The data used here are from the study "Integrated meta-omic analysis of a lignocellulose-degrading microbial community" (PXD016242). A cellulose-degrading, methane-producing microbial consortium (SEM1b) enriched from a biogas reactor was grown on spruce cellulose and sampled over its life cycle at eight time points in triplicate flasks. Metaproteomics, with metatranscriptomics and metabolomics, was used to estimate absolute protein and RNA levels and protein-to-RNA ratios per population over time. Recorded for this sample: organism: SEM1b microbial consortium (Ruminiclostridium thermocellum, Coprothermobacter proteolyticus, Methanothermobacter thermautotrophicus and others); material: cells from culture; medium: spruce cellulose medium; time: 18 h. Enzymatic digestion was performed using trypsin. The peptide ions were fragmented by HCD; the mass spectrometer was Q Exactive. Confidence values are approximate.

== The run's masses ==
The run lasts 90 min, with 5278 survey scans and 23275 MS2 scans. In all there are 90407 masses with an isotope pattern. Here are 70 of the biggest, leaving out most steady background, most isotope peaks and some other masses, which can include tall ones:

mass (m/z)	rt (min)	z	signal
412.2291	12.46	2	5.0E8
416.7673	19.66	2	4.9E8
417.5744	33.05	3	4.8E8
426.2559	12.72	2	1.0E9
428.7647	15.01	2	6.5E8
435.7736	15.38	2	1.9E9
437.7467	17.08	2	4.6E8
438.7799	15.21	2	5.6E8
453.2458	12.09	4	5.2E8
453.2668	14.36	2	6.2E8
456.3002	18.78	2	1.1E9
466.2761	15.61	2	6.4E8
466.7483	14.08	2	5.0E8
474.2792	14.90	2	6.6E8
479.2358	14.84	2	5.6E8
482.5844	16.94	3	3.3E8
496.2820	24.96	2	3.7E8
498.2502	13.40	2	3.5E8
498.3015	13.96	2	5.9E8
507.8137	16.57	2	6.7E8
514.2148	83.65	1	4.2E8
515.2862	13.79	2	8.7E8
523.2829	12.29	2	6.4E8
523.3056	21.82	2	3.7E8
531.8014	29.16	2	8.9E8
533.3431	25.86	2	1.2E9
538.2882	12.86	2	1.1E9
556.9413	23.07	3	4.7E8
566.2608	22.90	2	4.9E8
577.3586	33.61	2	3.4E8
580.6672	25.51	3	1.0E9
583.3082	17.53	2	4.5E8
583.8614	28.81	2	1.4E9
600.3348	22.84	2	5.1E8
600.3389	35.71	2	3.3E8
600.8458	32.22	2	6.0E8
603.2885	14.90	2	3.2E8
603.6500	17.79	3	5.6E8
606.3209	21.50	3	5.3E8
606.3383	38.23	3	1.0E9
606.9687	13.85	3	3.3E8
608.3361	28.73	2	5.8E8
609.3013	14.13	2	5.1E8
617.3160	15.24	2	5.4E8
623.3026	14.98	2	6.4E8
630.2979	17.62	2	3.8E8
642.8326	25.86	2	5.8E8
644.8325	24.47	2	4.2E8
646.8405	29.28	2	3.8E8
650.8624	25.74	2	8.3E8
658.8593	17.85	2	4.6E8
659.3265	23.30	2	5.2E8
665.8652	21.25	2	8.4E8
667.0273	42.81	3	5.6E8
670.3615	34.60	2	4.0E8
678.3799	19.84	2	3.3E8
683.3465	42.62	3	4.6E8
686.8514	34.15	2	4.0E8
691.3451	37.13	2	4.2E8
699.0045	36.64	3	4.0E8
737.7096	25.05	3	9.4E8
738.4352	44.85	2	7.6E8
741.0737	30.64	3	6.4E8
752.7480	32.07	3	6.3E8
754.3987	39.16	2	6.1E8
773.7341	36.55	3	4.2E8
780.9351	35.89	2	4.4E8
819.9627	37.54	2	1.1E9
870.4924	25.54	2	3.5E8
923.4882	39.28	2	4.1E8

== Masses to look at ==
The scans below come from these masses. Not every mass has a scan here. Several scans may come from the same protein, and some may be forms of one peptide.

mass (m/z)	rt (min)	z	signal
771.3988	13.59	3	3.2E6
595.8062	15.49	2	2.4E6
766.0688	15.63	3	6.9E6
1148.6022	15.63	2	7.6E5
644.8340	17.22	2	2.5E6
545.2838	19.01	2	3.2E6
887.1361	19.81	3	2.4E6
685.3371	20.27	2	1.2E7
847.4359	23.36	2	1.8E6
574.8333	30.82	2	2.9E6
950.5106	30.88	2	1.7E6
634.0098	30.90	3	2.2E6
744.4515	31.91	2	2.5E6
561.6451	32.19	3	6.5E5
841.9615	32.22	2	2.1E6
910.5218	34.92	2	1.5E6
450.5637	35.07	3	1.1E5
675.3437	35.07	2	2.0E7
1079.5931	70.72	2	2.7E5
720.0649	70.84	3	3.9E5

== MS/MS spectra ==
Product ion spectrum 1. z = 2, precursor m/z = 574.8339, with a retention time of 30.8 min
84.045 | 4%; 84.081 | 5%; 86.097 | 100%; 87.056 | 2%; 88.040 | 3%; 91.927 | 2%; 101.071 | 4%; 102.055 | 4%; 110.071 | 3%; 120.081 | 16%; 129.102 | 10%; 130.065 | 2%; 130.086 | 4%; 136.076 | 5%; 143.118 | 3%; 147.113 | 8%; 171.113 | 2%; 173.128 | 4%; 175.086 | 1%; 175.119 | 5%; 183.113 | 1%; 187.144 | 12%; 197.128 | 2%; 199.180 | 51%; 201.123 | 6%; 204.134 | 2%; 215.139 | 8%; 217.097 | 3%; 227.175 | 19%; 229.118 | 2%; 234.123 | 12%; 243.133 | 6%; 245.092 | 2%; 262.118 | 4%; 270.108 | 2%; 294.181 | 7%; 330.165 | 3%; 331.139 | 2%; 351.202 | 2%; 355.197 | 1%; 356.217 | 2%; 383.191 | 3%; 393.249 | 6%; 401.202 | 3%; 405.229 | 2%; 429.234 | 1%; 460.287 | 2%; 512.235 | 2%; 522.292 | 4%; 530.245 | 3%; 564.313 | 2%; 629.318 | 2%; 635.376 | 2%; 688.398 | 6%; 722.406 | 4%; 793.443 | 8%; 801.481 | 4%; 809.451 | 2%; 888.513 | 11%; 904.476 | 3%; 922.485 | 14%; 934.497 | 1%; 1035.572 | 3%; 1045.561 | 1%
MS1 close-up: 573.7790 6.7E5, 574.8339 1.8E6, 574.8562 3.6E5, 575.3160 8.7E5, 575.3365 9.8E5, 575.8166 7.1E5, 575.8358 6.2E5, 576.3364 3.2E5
Call: LLEASLEVFK
How sure: 99%
Fragment matches: Imm-L/I (86.097), a2 (199.180), b2 (227.175), Imm-F (120.081), y8 (922.485), y1-H2O (129.102), y7 (793.443), internal LE-CO (215.139), y1 (147.113), y2 (294.181), internal LE (243.133), y3 (393.249), internal SL (201.123), Imm-K-NH3 (84.081), y1-NH3 (130.086), y6 (722.406), Imm-E-H2O (84.045), internal SL-CO (173.128), Imm-E (102.055), y4 (522.292), y8-H2O (904.476), y9 (1035.572), internal SLE (330.165), internal LEAS (401.202), b3 (356.217), y5 (635.376), internal EV (229.118), internal SL-H2O (183.113), internal SLEV (429.234)

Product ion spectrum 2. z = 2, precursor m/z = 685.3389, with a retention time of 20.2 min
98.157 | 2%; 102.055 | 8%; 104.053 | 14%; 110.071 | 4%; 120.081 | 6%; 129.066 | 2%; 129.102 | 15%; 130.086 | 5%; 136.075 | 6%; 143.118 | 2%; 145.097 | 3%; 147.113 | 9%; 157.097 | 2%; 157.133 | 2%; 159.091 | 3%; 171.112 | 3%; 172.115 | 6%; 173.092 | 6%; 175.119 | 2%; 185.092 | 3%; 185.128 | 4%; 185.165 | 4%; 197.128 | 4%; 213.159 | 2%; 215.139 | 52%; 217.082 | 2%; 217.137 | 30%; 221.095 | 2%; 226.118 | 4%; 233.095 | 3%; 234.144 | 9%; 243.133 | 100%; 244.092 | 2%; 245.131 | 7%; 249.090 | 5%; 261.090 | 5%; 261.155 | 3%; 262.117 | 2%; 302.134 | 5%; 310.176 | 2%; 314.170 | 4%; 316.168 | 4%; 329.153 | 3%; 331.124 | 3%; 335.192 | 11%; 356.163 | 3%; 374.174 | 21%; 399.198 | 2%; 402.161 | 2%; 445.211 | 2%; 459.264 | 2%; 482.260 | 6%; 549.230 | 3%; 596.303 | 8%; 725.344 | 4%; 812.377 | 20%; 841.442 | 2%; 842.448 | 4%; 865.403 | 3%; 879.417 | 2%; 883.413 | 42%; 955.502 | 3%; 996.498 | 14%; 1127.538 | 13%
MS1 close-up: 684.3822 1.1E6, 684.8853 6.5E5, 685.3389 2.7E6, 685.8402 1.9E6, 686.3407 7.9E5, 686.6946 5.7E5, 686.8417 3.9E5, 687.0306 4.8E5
Call: LEMIASENFTSK
How sure: 99%
Fragment matches: b2 (243.133), a2 (215.139), y8 (883.413), internal MI-CO (217.137), b3 (374.174), y7 (812.377), y1-H2O (129.102), Imm-M (104.053), y9 (996.498), y10 (1127.538), y3 (335.192), y1 (147.113), y2 (234.144), Imm-E (102.055), y5 (596.303), internal MI (245.131), Imm-F (120.081), y4 (482.260), internal EM (261.090), y1-NH3 (130.086), y6 (725.344), internal IA (185.128), internal MIA (316.168), internal SEN (331.124), b3-H2O (356.163), y8-H2O (865.403), internal EM-CO (233.095), internal IA-CO (157.133), internal ASEN (402.161), internal NF (262.117), internal EMIA (445.211), internal EN (244.092), internal SE (217.082)

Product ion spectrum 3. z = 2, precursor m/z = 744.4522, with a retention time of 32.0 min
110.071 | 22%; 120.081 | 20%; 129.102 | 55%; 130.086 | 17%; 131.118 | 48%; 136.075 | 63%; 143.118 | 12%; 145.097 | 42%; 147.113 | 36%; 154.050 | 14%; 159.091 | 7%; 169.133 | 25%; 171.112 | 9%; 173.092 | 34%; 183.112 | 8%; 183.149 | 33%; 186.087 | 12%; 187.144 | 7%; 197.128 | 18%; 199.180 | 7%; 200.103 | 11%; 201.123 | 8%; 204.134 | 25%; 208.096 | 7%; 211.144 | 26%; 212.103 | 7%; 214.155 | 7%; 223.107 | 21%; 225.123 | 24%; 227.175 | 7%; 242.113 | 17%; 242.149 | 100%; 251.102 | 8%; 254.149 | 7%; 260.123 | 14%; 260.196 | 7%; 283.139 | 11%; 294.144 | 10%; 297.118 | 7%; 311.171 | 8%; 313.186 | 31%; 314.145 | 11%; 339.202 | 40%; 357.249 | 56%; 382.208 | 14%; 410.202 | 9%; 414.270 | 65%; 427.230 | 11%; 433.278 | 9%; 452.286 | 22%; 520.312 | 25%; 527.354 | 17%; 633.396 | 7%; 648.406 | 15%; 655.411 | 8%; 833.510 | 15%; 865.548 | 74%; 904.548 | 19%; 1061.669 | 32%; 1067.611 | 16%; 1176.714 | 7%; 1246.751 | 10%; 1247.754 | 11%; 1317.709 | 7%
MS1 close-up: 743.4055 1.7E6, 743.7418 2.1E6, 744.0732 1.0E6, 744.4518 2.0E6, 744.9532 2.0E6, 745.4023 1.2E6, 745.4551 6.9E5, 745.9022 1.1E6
Call: LQANPVPIQLPIGK
How sure: 99%
Fragment matches: b2 (242.149), y8 (865.548), y4 (414.270), y1-H2O (129.102), internal PIQ (339.202), y1 (147.113), y10 (1061.669), b3 (313.186), y2 (204.134), b2-NH3 (225.123), internal PIQL (452.286), y1-NH3 (130.086), y5 (527.354), internal PVPIQL (648.406), internal ANPV (382.208), y12+i (1247.754), internal ANP (283.139), b4 (427.230), internal QAN (314.145), y12 (1246.751), y8²⁺ (433.278), b4-NH3 (410.202), y6 (655.411), internal NPV (311.171), a2 (214.155)

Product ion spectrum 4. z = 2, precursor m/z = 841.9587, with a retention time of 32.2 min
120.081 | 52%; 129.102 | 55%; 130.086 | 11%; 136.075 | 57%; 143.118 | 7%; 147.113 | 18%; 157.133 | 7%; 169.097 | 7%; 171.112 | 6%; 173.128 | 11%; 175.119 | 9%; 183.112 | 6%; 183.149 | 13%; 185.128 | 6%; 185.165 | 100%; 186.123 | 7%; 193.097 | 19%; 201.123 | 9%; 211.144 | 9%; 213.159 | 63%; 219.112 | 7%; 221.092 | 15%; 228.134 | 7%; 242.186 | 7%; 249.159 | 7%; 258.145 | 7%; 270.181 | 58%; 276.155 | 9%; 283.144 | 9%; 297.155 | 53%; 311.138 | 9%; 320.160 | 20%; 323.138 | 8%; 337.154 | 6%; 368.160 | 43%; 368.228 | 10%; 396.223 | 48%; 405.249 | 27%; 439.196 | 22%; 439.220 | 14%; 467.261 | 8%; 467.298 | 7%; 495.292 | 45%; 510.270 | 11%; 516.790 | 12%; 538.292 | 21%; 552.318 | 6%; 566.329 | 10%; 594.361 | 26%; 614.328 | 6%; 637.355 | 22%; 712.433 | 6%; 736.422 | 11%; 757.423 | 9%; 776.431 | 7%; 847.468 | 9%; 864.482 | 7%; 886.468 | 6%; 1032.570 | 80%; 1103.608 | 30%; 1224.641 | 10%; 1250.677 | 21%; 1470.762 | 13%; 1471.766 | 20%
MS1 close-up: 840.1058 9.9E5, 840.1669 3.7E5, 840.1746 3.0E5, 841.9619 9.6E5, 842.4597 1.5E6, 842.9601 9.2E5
Call: IVGYFAPAQVVVYEK
How sure: 99%
Fragment matches: a2 (185.165), y9 (1032.570), b2 (213.159), b3 (270.181), Imm-Y (136.075), y1-H2O (129.102), internal PAQ (297.155), Imm-F (120.081), internal PAQV (396.223), internal PAQVV (495.292), internal GYF (368.160), y10 (1103.608), internal PAQVVV (594.361), internal GYFA (439.196), y5 (637.355), y4 (538.292), y11 (1250.677), y13+i (1471.766), internal VGY (320.160), internal GY-CO (193.097), y1 (147.113), internal GY (221.092), y3 (439.220), y13 (1470.762), y9²⁺ (516.790), y1-NH3 (130.086), y6 (736.422), internal YF-CO (283.144), y2 (276.155), internal YF (311.138), y2-H2O (258.145), internal AP (169.097), internal FA (219.112), internal QV (228.134), y7 (864.482), a3 (242.186)

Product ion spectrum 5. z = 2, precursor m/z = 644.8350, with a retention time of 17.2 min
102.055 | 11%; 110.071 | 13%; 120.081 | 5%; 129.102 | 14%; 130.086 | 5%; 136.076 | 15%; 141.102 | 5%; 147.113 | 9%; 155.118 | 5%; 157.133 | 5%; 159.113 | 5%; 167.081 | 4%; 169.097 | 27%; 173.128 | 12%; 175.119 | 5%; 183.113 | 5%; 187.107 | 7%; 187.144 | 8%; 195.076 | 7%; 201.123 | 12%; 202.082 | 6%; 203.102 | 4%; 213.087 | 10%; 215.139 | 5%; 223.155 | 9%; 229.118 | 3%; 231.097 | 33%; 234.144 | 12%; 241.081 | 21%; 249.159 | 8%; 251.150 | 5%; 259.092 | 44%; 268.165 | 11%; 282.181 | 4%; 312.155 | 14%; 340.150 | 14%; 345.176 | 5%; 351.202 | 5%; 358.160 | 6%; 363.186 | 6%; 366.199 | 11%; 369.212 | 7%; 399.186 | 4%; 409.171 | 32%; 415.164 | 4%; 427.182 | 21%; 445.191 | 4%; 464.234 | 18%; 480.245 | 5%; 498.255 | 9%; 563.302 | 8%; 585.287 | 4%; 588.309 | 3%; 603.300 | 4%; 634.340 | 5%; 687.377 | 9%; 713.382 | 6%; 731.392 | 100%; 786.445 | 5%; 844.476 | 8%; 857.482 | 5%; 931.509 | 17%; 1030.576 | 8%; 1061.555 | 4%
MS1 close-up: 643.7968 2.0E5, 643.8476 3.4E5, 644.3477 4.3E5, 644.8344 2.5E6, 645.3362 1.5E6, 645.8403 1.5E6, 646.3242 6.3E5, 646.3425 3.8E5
Call: EEVSIPAVTESK
How sure: 99%
Fragment matches: y7 (731.392), b2 (259.092), a2 (231.097), internal PA (169.097), b4-H2O (427.182), b2-H2O (241.081), y4 (464.234), y9 (931.509), y1-H2O (129.102), b3-H2O (340.150), internal SI (201.123), internal SI-CO (173.128), y2 (234.144), internal PAV (268.165), y7²⁺ (366.199), a1 (102.055), y1 (147.113), internal PAVTE (498.255), y10 (1030.576), y8 (844.476), y5 (563.302), internal VS (187.107), internal SIPA (369.212), b3 (358.160), y7-H2O (713.382), y3 (363.186), y6 (634.340), internal SI-H2O (183.113), y1-NH3 (130.086), internal PA-CO (141.102), internal VS-CO (159.113), y3-H2O (345.176), b4 (445.191), internal IPA (282.181), internal PAVTES (585.287), internal EV (229.118)

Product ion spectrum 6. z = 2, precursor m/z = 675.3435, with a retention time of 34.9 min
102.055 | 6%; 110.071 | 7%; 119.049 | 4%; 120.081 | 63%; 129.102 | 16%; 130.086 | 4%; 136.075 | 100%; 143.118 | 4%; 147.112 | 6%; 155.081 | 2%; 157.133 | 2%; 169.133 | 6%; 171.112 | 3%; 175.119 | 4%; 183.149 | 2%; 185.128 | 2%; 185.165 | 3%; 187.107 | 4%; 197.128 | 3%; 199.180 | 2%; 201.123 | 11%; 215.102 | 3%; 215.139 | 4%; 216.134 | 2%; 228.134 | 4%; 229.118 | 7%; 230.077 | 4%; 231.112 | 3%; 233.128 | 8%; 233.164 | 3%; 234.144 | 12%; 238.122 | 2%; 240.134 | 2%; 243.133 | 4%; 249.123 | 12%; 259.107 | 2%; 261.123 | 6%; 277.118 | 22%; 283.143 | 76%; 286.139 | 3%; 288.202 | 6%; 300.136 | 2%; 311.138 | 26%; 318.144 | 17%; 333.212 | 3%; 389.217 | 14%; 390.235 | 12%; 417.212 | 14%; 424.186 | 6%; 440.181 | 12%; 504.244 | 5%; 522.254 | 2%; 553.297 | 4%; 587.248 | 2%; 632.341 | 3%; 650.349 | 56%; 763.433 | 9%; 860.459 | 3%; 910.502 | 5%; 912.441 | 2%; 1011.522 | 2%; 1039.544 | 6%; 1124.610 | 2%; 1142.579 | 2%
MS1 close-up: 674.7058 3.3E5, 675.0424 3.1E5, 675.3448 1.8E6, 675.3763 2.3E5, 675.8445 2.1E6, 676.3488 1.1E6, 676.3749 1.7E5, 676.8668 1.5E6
Call: YFEFIPYGVSK
How sure: 99%
Fragment matches: Imm-Y (136.075), a2 (283.143), Imm-F (120.081), y6 (650.349), b2 (311.138), internal FE (277.118), internal PYG (318.144), y1-H2O (129.102), internal PYGV (417.212), b3 (440.181), internal FE-CO (249.123), y4 (390.235), y2 (234.144), y7 (763.433), internal PY-CO (233.128), y9 (1039.544), internal PY (261.123), y1 (147.112), internal FEF (424.186), Imm-E (102.055), y8 (910.502), internal PYGVS (504.244), y1-NH3 (130.086), y5 (553.297), internal VS (187.107), y3 (333.212), y6-H2O (632.341), y2-H2O (216.134), b4 (587.248), internal FE-H2O (259.107)

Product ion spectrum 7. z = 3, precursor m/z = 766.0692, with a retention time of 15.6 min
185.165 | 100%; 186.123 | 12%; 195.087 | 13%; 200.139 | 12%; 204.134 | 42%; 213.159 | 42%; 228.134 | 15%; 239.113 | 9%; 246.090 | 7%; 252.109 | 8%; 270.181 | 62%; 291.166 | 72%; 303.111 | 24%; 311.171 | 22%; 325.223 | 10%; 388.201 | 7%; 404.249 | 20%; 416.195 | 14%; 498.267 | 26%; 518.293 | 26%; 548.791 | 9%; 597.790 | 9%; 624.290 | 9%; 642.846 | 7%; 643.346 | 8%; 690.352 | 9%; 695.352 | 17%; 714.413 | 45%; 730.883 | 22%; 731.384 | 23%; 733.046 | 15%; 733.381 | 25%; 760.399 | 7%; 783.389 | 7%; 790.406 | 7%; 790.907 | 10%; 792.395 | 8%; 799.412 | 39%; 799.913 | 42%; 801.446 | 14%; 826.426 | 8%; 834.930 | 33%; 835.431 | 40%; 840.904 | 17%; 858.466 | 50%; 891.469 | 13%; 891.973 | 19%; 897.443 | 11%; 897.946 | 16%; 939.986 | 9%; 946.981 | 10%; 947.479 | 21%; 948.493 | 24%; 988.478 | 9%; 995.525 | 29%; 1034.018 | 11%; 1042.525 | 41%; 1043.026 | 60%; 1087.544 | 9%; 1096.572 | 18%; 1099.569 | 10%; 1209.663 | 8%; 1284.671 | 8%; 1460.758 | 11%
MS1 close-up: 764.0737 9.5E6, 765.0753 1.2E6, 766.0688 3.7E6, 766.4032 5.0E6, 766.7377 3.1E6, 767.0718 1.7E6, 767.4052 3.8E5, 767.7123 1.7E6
Call: VLGMNLAHGGHLTHGSPVNISGK
How sure: 99%
Fragment matches: a2 (185.165), y3 (291.166), b3 (270.181), y21²⁺+i (1043.026), y9 (858.466), y7 (714.413), y16²⁺+i (799.913), b2 (213.159), y2 (204.134), y21²⁺ (1042.525), y17²⁺+i (835.431), y16²⁺ (799.412), y17²⁺ (834.930), y10 (995.525), y10²⁺ (498.267), y5 (518.293), y22³⁺+i (733.381), y19²⁺ (948.493), internal GMN (303.111), y15²⁺+i (731.384), internal PVN (311.171), y15²⁺ (730.883), b19²⁺+i (947.479), y4 (404.249), y18²⁺+i (891.973), y11 (1096.572), y21³⁺ (695.352), y22³⁺ (733.046), internal NL (228.134), y8 (801.446), internal LGMN (416.195), internal HG (195.087), y18²⁺ (891.469), internal NL-CO (200.139), y2-H2O (186.123), y21-NH3²⁺ (1034.018), y15 (1460.758), y16-H2O²⁺+i (790.907), b19²⁺ (946.981), y19-NH3²⁺ (939.986), b11 (1087.544), y11²⁺ (548.791), internal TH (239.113), internal HGG (252.109), y12 (1209.663), y16-H2O²⁺ (790.406), precursor-NH3³⁺ (760.399), internal MN (246.090), b16-NH3²⁺ (783.389)

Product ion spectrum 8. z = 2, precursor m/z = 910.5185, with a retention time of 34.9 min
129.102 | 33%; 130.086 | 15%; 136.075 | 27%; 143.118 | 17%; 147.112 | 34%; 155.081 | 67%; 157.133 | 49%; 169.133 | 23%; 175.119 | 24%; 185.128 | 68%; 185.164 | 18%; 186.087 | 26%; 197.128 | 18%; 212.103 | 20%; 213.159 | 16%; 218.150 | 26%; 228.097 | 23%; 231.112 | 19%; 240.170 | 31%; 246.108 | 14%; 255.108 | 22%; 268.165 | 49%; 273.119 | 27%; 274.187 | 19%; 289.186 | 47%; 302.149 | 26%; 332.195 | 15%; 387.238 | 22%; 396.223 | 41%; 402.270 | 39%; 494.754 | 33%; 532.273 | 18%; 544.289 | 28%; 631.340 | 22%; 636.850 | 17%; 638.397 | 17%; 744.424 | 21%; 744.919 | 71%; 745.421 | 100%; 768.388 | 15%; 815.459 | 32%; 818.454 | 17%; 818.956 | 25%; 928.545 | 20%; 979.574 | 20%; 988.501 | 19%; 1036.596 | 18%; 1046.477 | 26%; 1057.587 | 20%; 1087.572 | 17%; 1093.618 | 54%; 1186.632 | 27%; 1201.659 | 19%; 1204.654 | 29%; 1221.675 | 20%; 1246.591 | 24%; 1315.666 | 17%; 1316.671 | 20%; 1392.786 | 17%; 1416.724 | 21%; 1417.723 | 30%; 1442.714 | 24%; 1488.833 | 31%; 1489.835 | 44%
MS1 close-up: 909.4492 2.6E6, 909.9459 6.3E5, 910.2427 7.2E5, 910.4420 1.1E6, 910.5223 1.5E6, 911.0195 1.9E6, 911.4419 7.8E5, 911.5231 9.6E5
Call: AIFPGIQGGPLMHVIAAK
How sure: 99%
Fragment matches: y15²⁺+i (745.421), y15²⁺ (744.919), b2 (185.128), y11 (1093.618), a2 (157.133), internal PGI (268.165), y3 (289.186), y15+i (1489.835), internal PGIQ (396.223), y4 (402.270), y1 (147.112), y1-H2O (129.102), y15 (1488.833), y12-NH3 (1204.654), internal FPG (302.149), y2 (218.150), y16²⁺+i (818.956), y9 (979.574), y12 (1221.675), internal GGP (212.103), y10 (1036.596), y6 (638.397), y16²⁺ (818.454), b3 (332.195), y1-NH3 (130.086)
Likely co-fragmented peptide: ANSMTEEELALVEEVR (2+), giving y1 (175.119), b2 (186.087), b3 (273.119), y2 (274.187), y4 (532.273), y5 (631.340), y6 (744.424), y7 (815.459), y8 (928.545), y9 (1057.587), y10 (1186.632), y11 (1315.666), y12 (1416.724)

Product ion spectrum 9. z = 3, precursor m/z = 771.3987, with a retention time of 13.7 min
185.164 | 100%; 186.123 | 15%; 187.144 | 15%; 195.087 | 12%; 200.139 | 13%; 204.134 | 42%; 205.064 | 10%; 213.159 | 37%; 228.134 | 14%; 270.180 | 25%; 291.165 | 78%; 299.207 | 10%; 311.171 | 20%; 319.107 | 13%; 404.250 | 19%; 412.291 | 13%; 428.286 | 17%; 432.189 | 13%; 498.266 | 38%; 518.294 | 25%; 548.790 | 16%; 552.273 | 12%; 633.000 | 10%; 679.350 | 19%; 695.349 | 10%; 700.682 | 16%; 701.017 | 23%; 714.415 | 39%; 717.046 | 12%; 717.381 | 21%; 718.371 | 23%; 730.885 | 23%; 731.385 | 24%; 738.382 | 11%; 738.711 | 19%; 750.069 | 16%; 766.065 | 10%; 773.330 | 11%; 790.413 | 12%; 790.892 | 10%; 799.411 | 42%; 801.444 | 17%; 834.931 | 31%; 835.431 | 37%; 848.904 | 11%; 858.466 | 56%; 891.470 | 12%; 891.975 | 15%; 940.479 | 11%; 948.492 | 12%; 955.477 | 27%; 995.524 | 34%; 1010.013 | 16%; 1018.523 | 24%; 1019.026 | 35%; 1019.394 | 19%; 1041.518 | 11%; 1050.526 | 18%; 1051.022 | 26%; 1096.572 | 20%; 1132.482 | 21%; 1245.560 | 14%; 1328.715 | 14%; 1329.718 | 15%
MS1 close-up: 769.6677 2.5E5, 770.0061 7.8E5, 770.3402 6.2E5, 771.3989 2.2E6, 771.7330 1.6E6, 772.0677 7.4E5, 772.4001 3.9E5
Against scan 7, this peptide measures about 15.99 Da heavier. The peaks in common include that scan's y10²⁺, y11, y11²⁺, y15²⁺, y16²⁺, y17²⁺, y18²⁺ and y19²⁺. Shifted by that mass, divided by the ion's charge: scan 7's y21²⁺ to 1050.526, y21³⁺ to 700.682, y22³⁺ to 738.382.
Call: VLGM[+15.9949]NLAHGGHLTHGSPVNISGK
How sure: 99%
Fragment matches: a2 (185.164), y3 (291.165), y9 (858.466), y2 (204.134), y16²⁺ (799.411), y7 (714.415), y10²⁺ (498.266), b2 (213.159), y17²⁺+i (835.431), y21-CH4SO²⁺+i (1019.026), y10 (995.524), y17²⁺ (834.931), y21²⁺+i (1051.022), b3 (270.180), y5 (518.294), y15²⁺+i (731.385), y21-CH4SO²⁺ (1018.523), y15²⁺ (730.885), y21³⁺+i (701.017), y11 (1096.572), internal PVN (311.171), y4 (404.250), y22³⁺+i (738.711), y21²⁺ (1050.526), y8 (801.444), y21³⁺ (700.682), precursor-CH4SO³⁺ (750.069), y11²⁺ (548.790), y2-H2O (186.123), y18²⁺+i (891.975), y13-H2O+i (1329.718), internal NL (228.134), y13-H2O (1328.715), internal GM[+15.9949]N (319.107), internal LGM[+15.9949]N (432.189), internal NL-CO (200.139), b11²⁺ (552.273), y16-H2O²⁺ (790.413), internal HG (195.087), y19²⁺ (948.492), y18²⁺ (891.470), y22³⁺ (738.382), y21-H2O²⁺ (1041.518), internal GM[+15.9949] (205.064), b16-H2O²⁺ (790.892)

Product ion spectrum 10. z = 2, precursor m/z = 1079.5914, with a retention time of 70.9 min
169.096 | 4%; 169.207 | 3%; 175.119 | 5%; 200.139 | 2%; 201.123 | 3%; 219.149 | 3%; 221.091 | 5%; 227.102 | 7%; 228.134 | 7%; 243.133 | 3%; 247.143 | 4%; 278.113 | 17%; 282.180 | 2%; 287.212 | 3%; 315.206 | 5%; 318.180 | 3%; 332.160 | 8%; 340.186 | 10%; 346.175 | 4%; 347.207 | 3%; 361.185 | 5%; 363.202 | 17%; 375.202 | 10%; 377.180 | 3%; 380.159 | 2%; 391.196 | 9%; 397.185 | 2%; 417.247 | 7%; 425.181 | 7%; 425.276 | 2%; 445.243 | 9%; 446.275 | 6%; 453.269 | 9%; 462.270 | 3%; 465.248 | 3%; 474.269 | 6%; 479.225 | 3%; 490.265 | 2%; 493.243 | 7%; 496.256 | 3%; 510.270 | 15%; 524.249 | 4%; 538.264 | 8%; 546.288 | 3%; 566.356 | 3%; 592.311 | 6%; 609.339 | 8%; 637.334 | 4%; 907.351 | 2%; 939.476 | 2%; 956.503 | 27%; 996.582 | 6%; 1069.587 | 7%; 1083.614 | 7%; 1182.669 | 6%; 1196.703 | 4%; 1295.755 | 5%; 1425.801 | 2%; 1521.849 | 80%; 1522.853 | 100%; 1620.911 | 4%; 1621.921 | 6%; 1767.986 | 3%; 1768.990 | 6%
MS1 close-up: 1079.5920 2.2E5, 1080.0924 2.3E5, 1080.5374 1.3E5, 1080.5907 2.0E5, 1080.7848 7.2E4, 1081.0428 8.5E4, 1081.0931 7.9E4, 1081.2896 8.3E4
Call: YGGIFVPELLIPALEELER
How sure: 99%
Fragment matches: y13+i (1522.853), y13 (1521.849), y8 (956.503), a4 (363.202), b3 (278.113), a5 (510.270), internal PEL (340.186), internal GGIF (375.202), internal PELL (453.269), b4 (391.196), a6 (609.339), b5 (538.264), y9 (1069.587), internal GGI (228.134), y3 (417.247), y14+i (1621.921), y15+i (1768.990), y10 (1182.669), y1 (175.119), y11 (1295.755), b2 (221.091), y14 (1620.911), b6 (637.334), y15 (1767.986), internal GIF (318.180), y4 (546.288), internal PELLI (566.356), y8-NH3 (939.476), internal IPA (282.180)

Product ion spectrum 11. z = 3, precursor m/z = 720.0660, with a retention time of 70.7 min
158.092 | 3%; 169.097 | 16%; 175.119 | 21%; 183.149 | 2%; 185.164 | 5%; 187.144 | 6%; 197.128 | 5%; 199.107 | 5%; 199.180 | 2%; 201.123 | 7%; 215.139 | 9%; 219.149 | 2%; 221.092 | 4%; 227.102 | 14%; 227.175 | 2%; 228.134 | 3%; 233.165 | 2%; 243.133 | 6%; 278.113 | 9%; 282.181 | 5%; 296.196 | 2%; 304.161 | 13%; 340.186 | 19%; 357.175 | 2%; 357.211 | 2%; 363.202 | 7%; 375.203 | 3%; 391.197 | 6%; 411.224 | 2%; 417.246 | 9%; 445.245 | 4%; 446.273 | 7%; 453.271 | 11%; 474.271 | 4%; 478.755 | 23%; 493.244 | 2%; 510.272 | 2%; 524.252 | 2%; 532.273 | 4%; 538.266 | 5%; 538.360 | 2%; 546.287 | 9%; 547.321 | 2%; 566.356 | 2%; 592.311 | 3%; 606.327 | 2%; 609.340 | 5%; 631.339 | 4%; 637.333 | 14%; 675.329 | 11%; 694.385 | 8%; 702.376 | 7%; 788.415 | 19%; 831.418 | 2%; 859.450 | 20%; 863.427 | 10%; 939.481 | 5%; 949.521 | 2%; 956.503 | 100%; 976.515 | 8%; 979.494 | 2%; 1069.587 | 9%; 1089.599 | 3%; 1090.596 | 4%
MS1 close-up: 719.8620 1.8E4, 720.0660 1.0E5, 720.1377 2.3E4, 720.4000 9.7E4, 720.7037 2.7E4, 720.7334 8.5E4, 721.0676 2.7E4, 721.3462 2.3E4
The same neutral mass as scan 10, at another charge and at about the same time. Shared peaks include that scan's b4, b5, b6, y1, y3, y4, y8 and y9.
Call: YGGIFVPELLIPALEELER
How sure: 99%
Fragment matches: y8 (956.503), y8²⁺ (478.755), y1 (175.119), y7 (859.450), y6 (788.415), internal PEL (340.186), internal PA (169.097), b6 (637.333), internal PE (227.102), y2 (304.161), internal PELL (453.271), y5 (675.329), b8 (863.427), y4 (546.287), y3 (417.246), y9 (1069.587), b3 (278.113), internal EL-CO (215.139), b9 (976.515), a4 (363.202), internal EL (243.133), b4 (391.197), b5 (538.266), a6 (609.340), internal VP (197.128), y8-NH3 (939.481), internal IPA (282.181), internal PE-CO (199.107), b2 (221.092), internal GGI (228.134), internal GGIF (375.203), b10 (1089.599), y1-NH3 (158.092), internal PELLI (566.356), a5 (510.272), internal LL-CO (199.180), internal PALE (411.224), internal LL (227.175)

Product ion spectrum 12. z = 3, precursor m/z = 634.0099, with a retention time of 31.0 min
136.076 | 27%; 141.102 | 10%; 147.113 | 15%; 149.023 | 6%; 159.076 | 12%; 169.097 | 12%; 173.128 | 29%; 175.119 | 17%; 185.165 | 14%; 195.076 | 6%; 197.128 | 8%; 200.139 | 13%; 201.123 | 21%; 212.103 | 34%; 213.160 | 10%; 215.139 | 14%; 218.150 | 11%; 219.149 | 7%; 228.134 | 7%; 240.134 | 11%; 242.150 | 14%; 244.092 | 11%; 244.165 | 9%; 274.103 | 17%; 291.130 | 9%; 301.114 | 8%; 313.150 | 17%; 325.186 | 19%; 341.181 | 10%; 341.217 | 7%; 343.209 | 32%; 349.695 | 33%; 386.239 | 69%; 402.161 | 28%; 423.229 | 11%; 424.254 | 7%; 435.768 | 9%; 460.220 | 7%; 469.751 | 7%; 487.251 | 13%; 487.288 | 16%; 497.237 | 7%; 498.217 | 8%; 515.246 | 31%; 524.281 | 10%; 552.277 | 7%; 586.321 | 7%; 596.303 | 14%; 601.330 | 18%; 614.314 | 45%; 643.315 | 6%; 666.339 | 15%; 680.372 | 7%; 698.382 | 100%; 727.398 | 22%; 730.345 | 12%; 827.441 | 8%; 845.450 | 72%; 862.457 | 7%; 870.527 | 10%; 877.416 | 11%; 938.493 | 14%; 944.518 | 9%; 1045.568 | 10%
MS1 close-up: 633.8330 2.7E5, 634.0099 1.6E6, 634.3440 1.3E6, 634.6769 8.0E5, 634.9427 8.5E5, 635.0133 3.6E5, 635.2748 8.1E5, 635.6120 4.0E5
Call: TGDQIVIQTVFPNTPAAK
How sure: 99%
Fragment matches: y7 (698.382), y8 (845.450), y4 (386.239), b6 (614.314), internal PN (212.103), y7²⁺ (349.695), b5 (515.246), b4 (402.161), b7 (727.398), y2-NH3 (201.123), y6 (601.330), internal PNT (313.150), b3 (274.103), y5 (487.288), y1 (147.113), internal IV-CO (185.165), b9-H2O (938.493), internal QI (242.150), b6-H2O (596.303), y2-H2O (200.139), a5 (487.251), internal PA (169.097), b2 (159.076), internal PAA (240.134), internal DQ (244.092), y2 (218.150), y8²⁺ (423.229), internal PA-CO (141.102), y10 (1045.568), internal IV (213.160), y7-NH3²⁺ (341.181), y9 (944.518), b5-NH3 (498.217), internal GDQ (301.114), y8-H2O (827.441), y7-H2O (680.372), internal FPNT (460.220), internal PNTPAA (552.277), a6 (586.321), b5-H2O (497.237), internal QIV (341.217)
Likely co-fragmented peptide: DTDYSAEIMFSQGDPAR (3+), giving y1 (175.119), y3 (343.209), y6 (643.315), y7 (730.345), y8 (877.416)

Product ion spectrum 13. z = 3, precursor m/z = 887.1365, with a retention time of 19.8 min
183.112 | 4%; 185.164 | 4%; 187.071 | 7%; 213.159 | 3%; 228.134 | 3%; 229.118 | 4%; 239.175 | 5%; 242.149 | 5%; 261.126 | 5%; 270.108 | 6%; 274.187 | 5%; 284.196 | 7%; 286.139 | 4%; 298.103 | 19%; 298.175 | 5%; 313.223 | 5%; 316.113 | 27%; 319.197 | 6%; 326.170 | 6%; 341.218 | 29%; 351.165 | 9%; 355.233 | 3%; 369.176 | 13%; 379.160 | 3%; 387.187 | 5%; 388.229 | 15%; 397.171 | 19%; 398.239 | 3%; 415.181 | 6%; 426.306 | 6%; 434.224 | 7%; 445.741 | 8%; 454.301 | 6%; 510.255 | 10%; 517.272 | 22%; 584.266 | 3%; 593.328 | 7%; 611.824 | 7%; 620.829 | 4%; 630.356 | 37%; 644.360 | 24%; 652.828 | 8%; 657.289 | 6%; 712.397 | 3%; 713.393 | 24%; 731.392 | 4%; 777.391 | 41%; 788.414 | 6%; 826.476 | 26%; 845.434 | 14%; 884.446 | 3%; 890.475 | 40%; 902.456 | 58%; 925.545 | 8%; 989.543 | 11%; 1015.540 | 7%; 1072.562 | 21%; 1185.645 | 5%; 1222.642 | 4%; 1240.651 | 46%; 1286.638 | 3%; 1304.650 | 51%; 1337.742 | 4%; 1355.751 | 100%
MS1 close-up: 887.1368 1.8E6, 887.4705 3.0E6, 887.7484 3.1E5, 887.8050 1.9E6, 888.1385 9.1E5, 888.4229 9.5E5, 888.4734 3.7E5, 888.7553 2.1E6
Call: unidentified

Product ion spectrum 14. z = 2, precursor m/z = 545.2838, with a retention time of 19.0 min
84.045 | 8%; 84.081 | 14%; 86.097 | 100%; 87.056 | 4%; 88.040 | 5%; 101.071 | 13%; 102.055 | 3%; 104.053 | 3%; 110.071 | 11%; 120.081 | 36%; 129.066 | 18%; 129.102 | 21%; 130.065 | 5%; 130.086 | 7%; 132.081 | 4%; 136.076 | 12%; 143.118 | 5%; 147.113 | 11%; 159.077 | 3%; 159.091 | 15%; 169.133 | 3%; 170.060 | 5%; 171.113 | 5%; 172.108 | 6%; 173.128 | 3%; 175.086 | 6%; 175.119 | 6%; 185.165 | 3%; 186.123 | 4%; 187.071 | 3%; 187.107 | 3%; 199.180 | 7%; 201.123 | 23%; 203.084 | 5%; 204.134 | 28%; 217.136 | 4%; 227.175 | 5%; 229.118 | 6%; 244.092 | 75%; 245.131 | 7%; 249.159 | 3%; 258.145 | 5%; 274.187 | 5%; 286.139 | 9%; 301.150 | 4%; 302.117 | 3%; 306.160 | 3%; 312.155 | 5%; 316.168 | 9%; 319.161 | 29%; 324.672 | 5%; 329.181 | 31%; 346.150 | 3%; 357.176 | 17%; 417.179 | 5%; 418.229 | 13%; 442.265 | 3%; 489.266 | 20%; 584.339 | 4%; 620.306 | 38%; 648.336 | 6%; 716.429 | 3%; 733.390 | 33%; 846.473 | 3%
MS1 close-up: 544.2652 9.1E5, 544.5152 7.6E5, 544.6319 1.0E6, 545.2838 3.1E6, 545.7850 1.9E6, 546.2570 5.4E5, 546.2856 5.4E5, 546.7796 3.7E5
Call: AGDIIMAVDGK
How sure: 99%
Fragment matches: Imm-L/I (86.097), b3 (244.092), y6 (620.306), y7 (733.390), a4 (329.181), y3 (319.161), y2 (204.134), internal DI-CO (201.123), y1-H2O (129.102), y5 (489.266), b2 (129.066), b4 (357.176), Imm-K-NH3 (84.081), a2 (101.071), y4 (418.229), y1 (147.113), internal GDI (286.139), internal IMA (316.168), internal IM (245.131), y1-NH3 (130.086), internal II-CO (199.180), internal DI (229.118), internal MA (203.084), internal MAVD (417.179), internal AV-CO (143.118), internal II (227.175), Imm-D (88.040), internal AV (171.113), y2-H2O (186.123), internal IM-CO (217.136), y3-H2O (301.150), Imm-M (104.053), y2-NH3 (187.107), y8 (846.473)

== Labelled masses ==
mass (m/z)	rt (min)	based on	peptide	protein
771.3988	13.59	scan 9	VLGM[+15.9949]NLAHGGHLTHGSPVNISGK	glyA
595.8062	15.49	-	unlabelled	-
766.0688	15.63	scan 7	VLGMNLAHGGHLTHGSPVNISGK	glyA
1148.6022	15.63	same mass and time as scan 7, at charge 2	VLGMNLAHGGHLTHGSPVNISGK	glyA
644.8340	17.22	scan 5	EEVSIPAVTESK	Carboxyl-protease (B5Y942)
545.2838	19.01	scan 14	AGDIIMAVDGK	Carboxyl-protease (B5Y942)
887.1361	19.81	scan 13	unlabelled	-
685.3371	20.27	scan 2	LEMIASENFTSK	glyA
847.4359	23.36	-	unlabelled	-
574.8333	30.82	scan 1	LLEASLEVFK	Carboxyl-protease (B5Y942)
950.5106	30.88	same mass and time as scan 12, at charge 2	TGDQIVIQTVFPNTPAAK	Carboxyl-protease (B5Y942)
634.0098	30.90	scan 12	TGDQIVIQTVFPNTPAAK	Carboxyl-protease (B5Y942)
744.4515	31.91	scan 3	LQANPVPIQLPIGK	fusA
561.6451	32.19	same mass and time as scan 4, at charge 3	IVGYFAPAQVVVYEK	Carboxyl-protease (B5Y942)
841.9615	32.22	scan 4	IVGYFAPAQVVVYEK	Carboxyl-protease (B5Y942)
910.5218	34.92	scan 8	AIFPGIQGGPLMHVIAAK	glyA
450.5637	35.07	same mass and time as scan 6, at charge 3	YFEFIPYGVSK	glyA
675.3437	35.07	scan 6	YFEFIPYGVSK	glyA
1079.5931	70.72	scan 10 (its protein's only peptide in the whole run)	YGGIFVPELLIPALEELER	trpB1 (rests on one peptide)
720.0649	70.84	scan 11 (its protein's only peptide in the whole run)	YGGIFVPELLIPALEELER	trpB1 (rests on one peptide)

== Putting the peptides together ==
- Scans 1, 4, 5, 12 and 14: 5 peptides of Carboxyl-protease (COPRO5265_0964, B5Y942, Coprothermobacter proteolyticus). These scans cover residues 111-128, 133-143, 183-194, 250-264 and 368-377 of its 377 residues.
- Scans 2, 6, 7, 8 and 9: 4 peptides of Serine hydroxymethyltransferase (glyA, F4LR98, Tepidanaerobacter acetatoxydans). These scans cover residues 26-37, 112-145 and 249-266 of its 412 residues.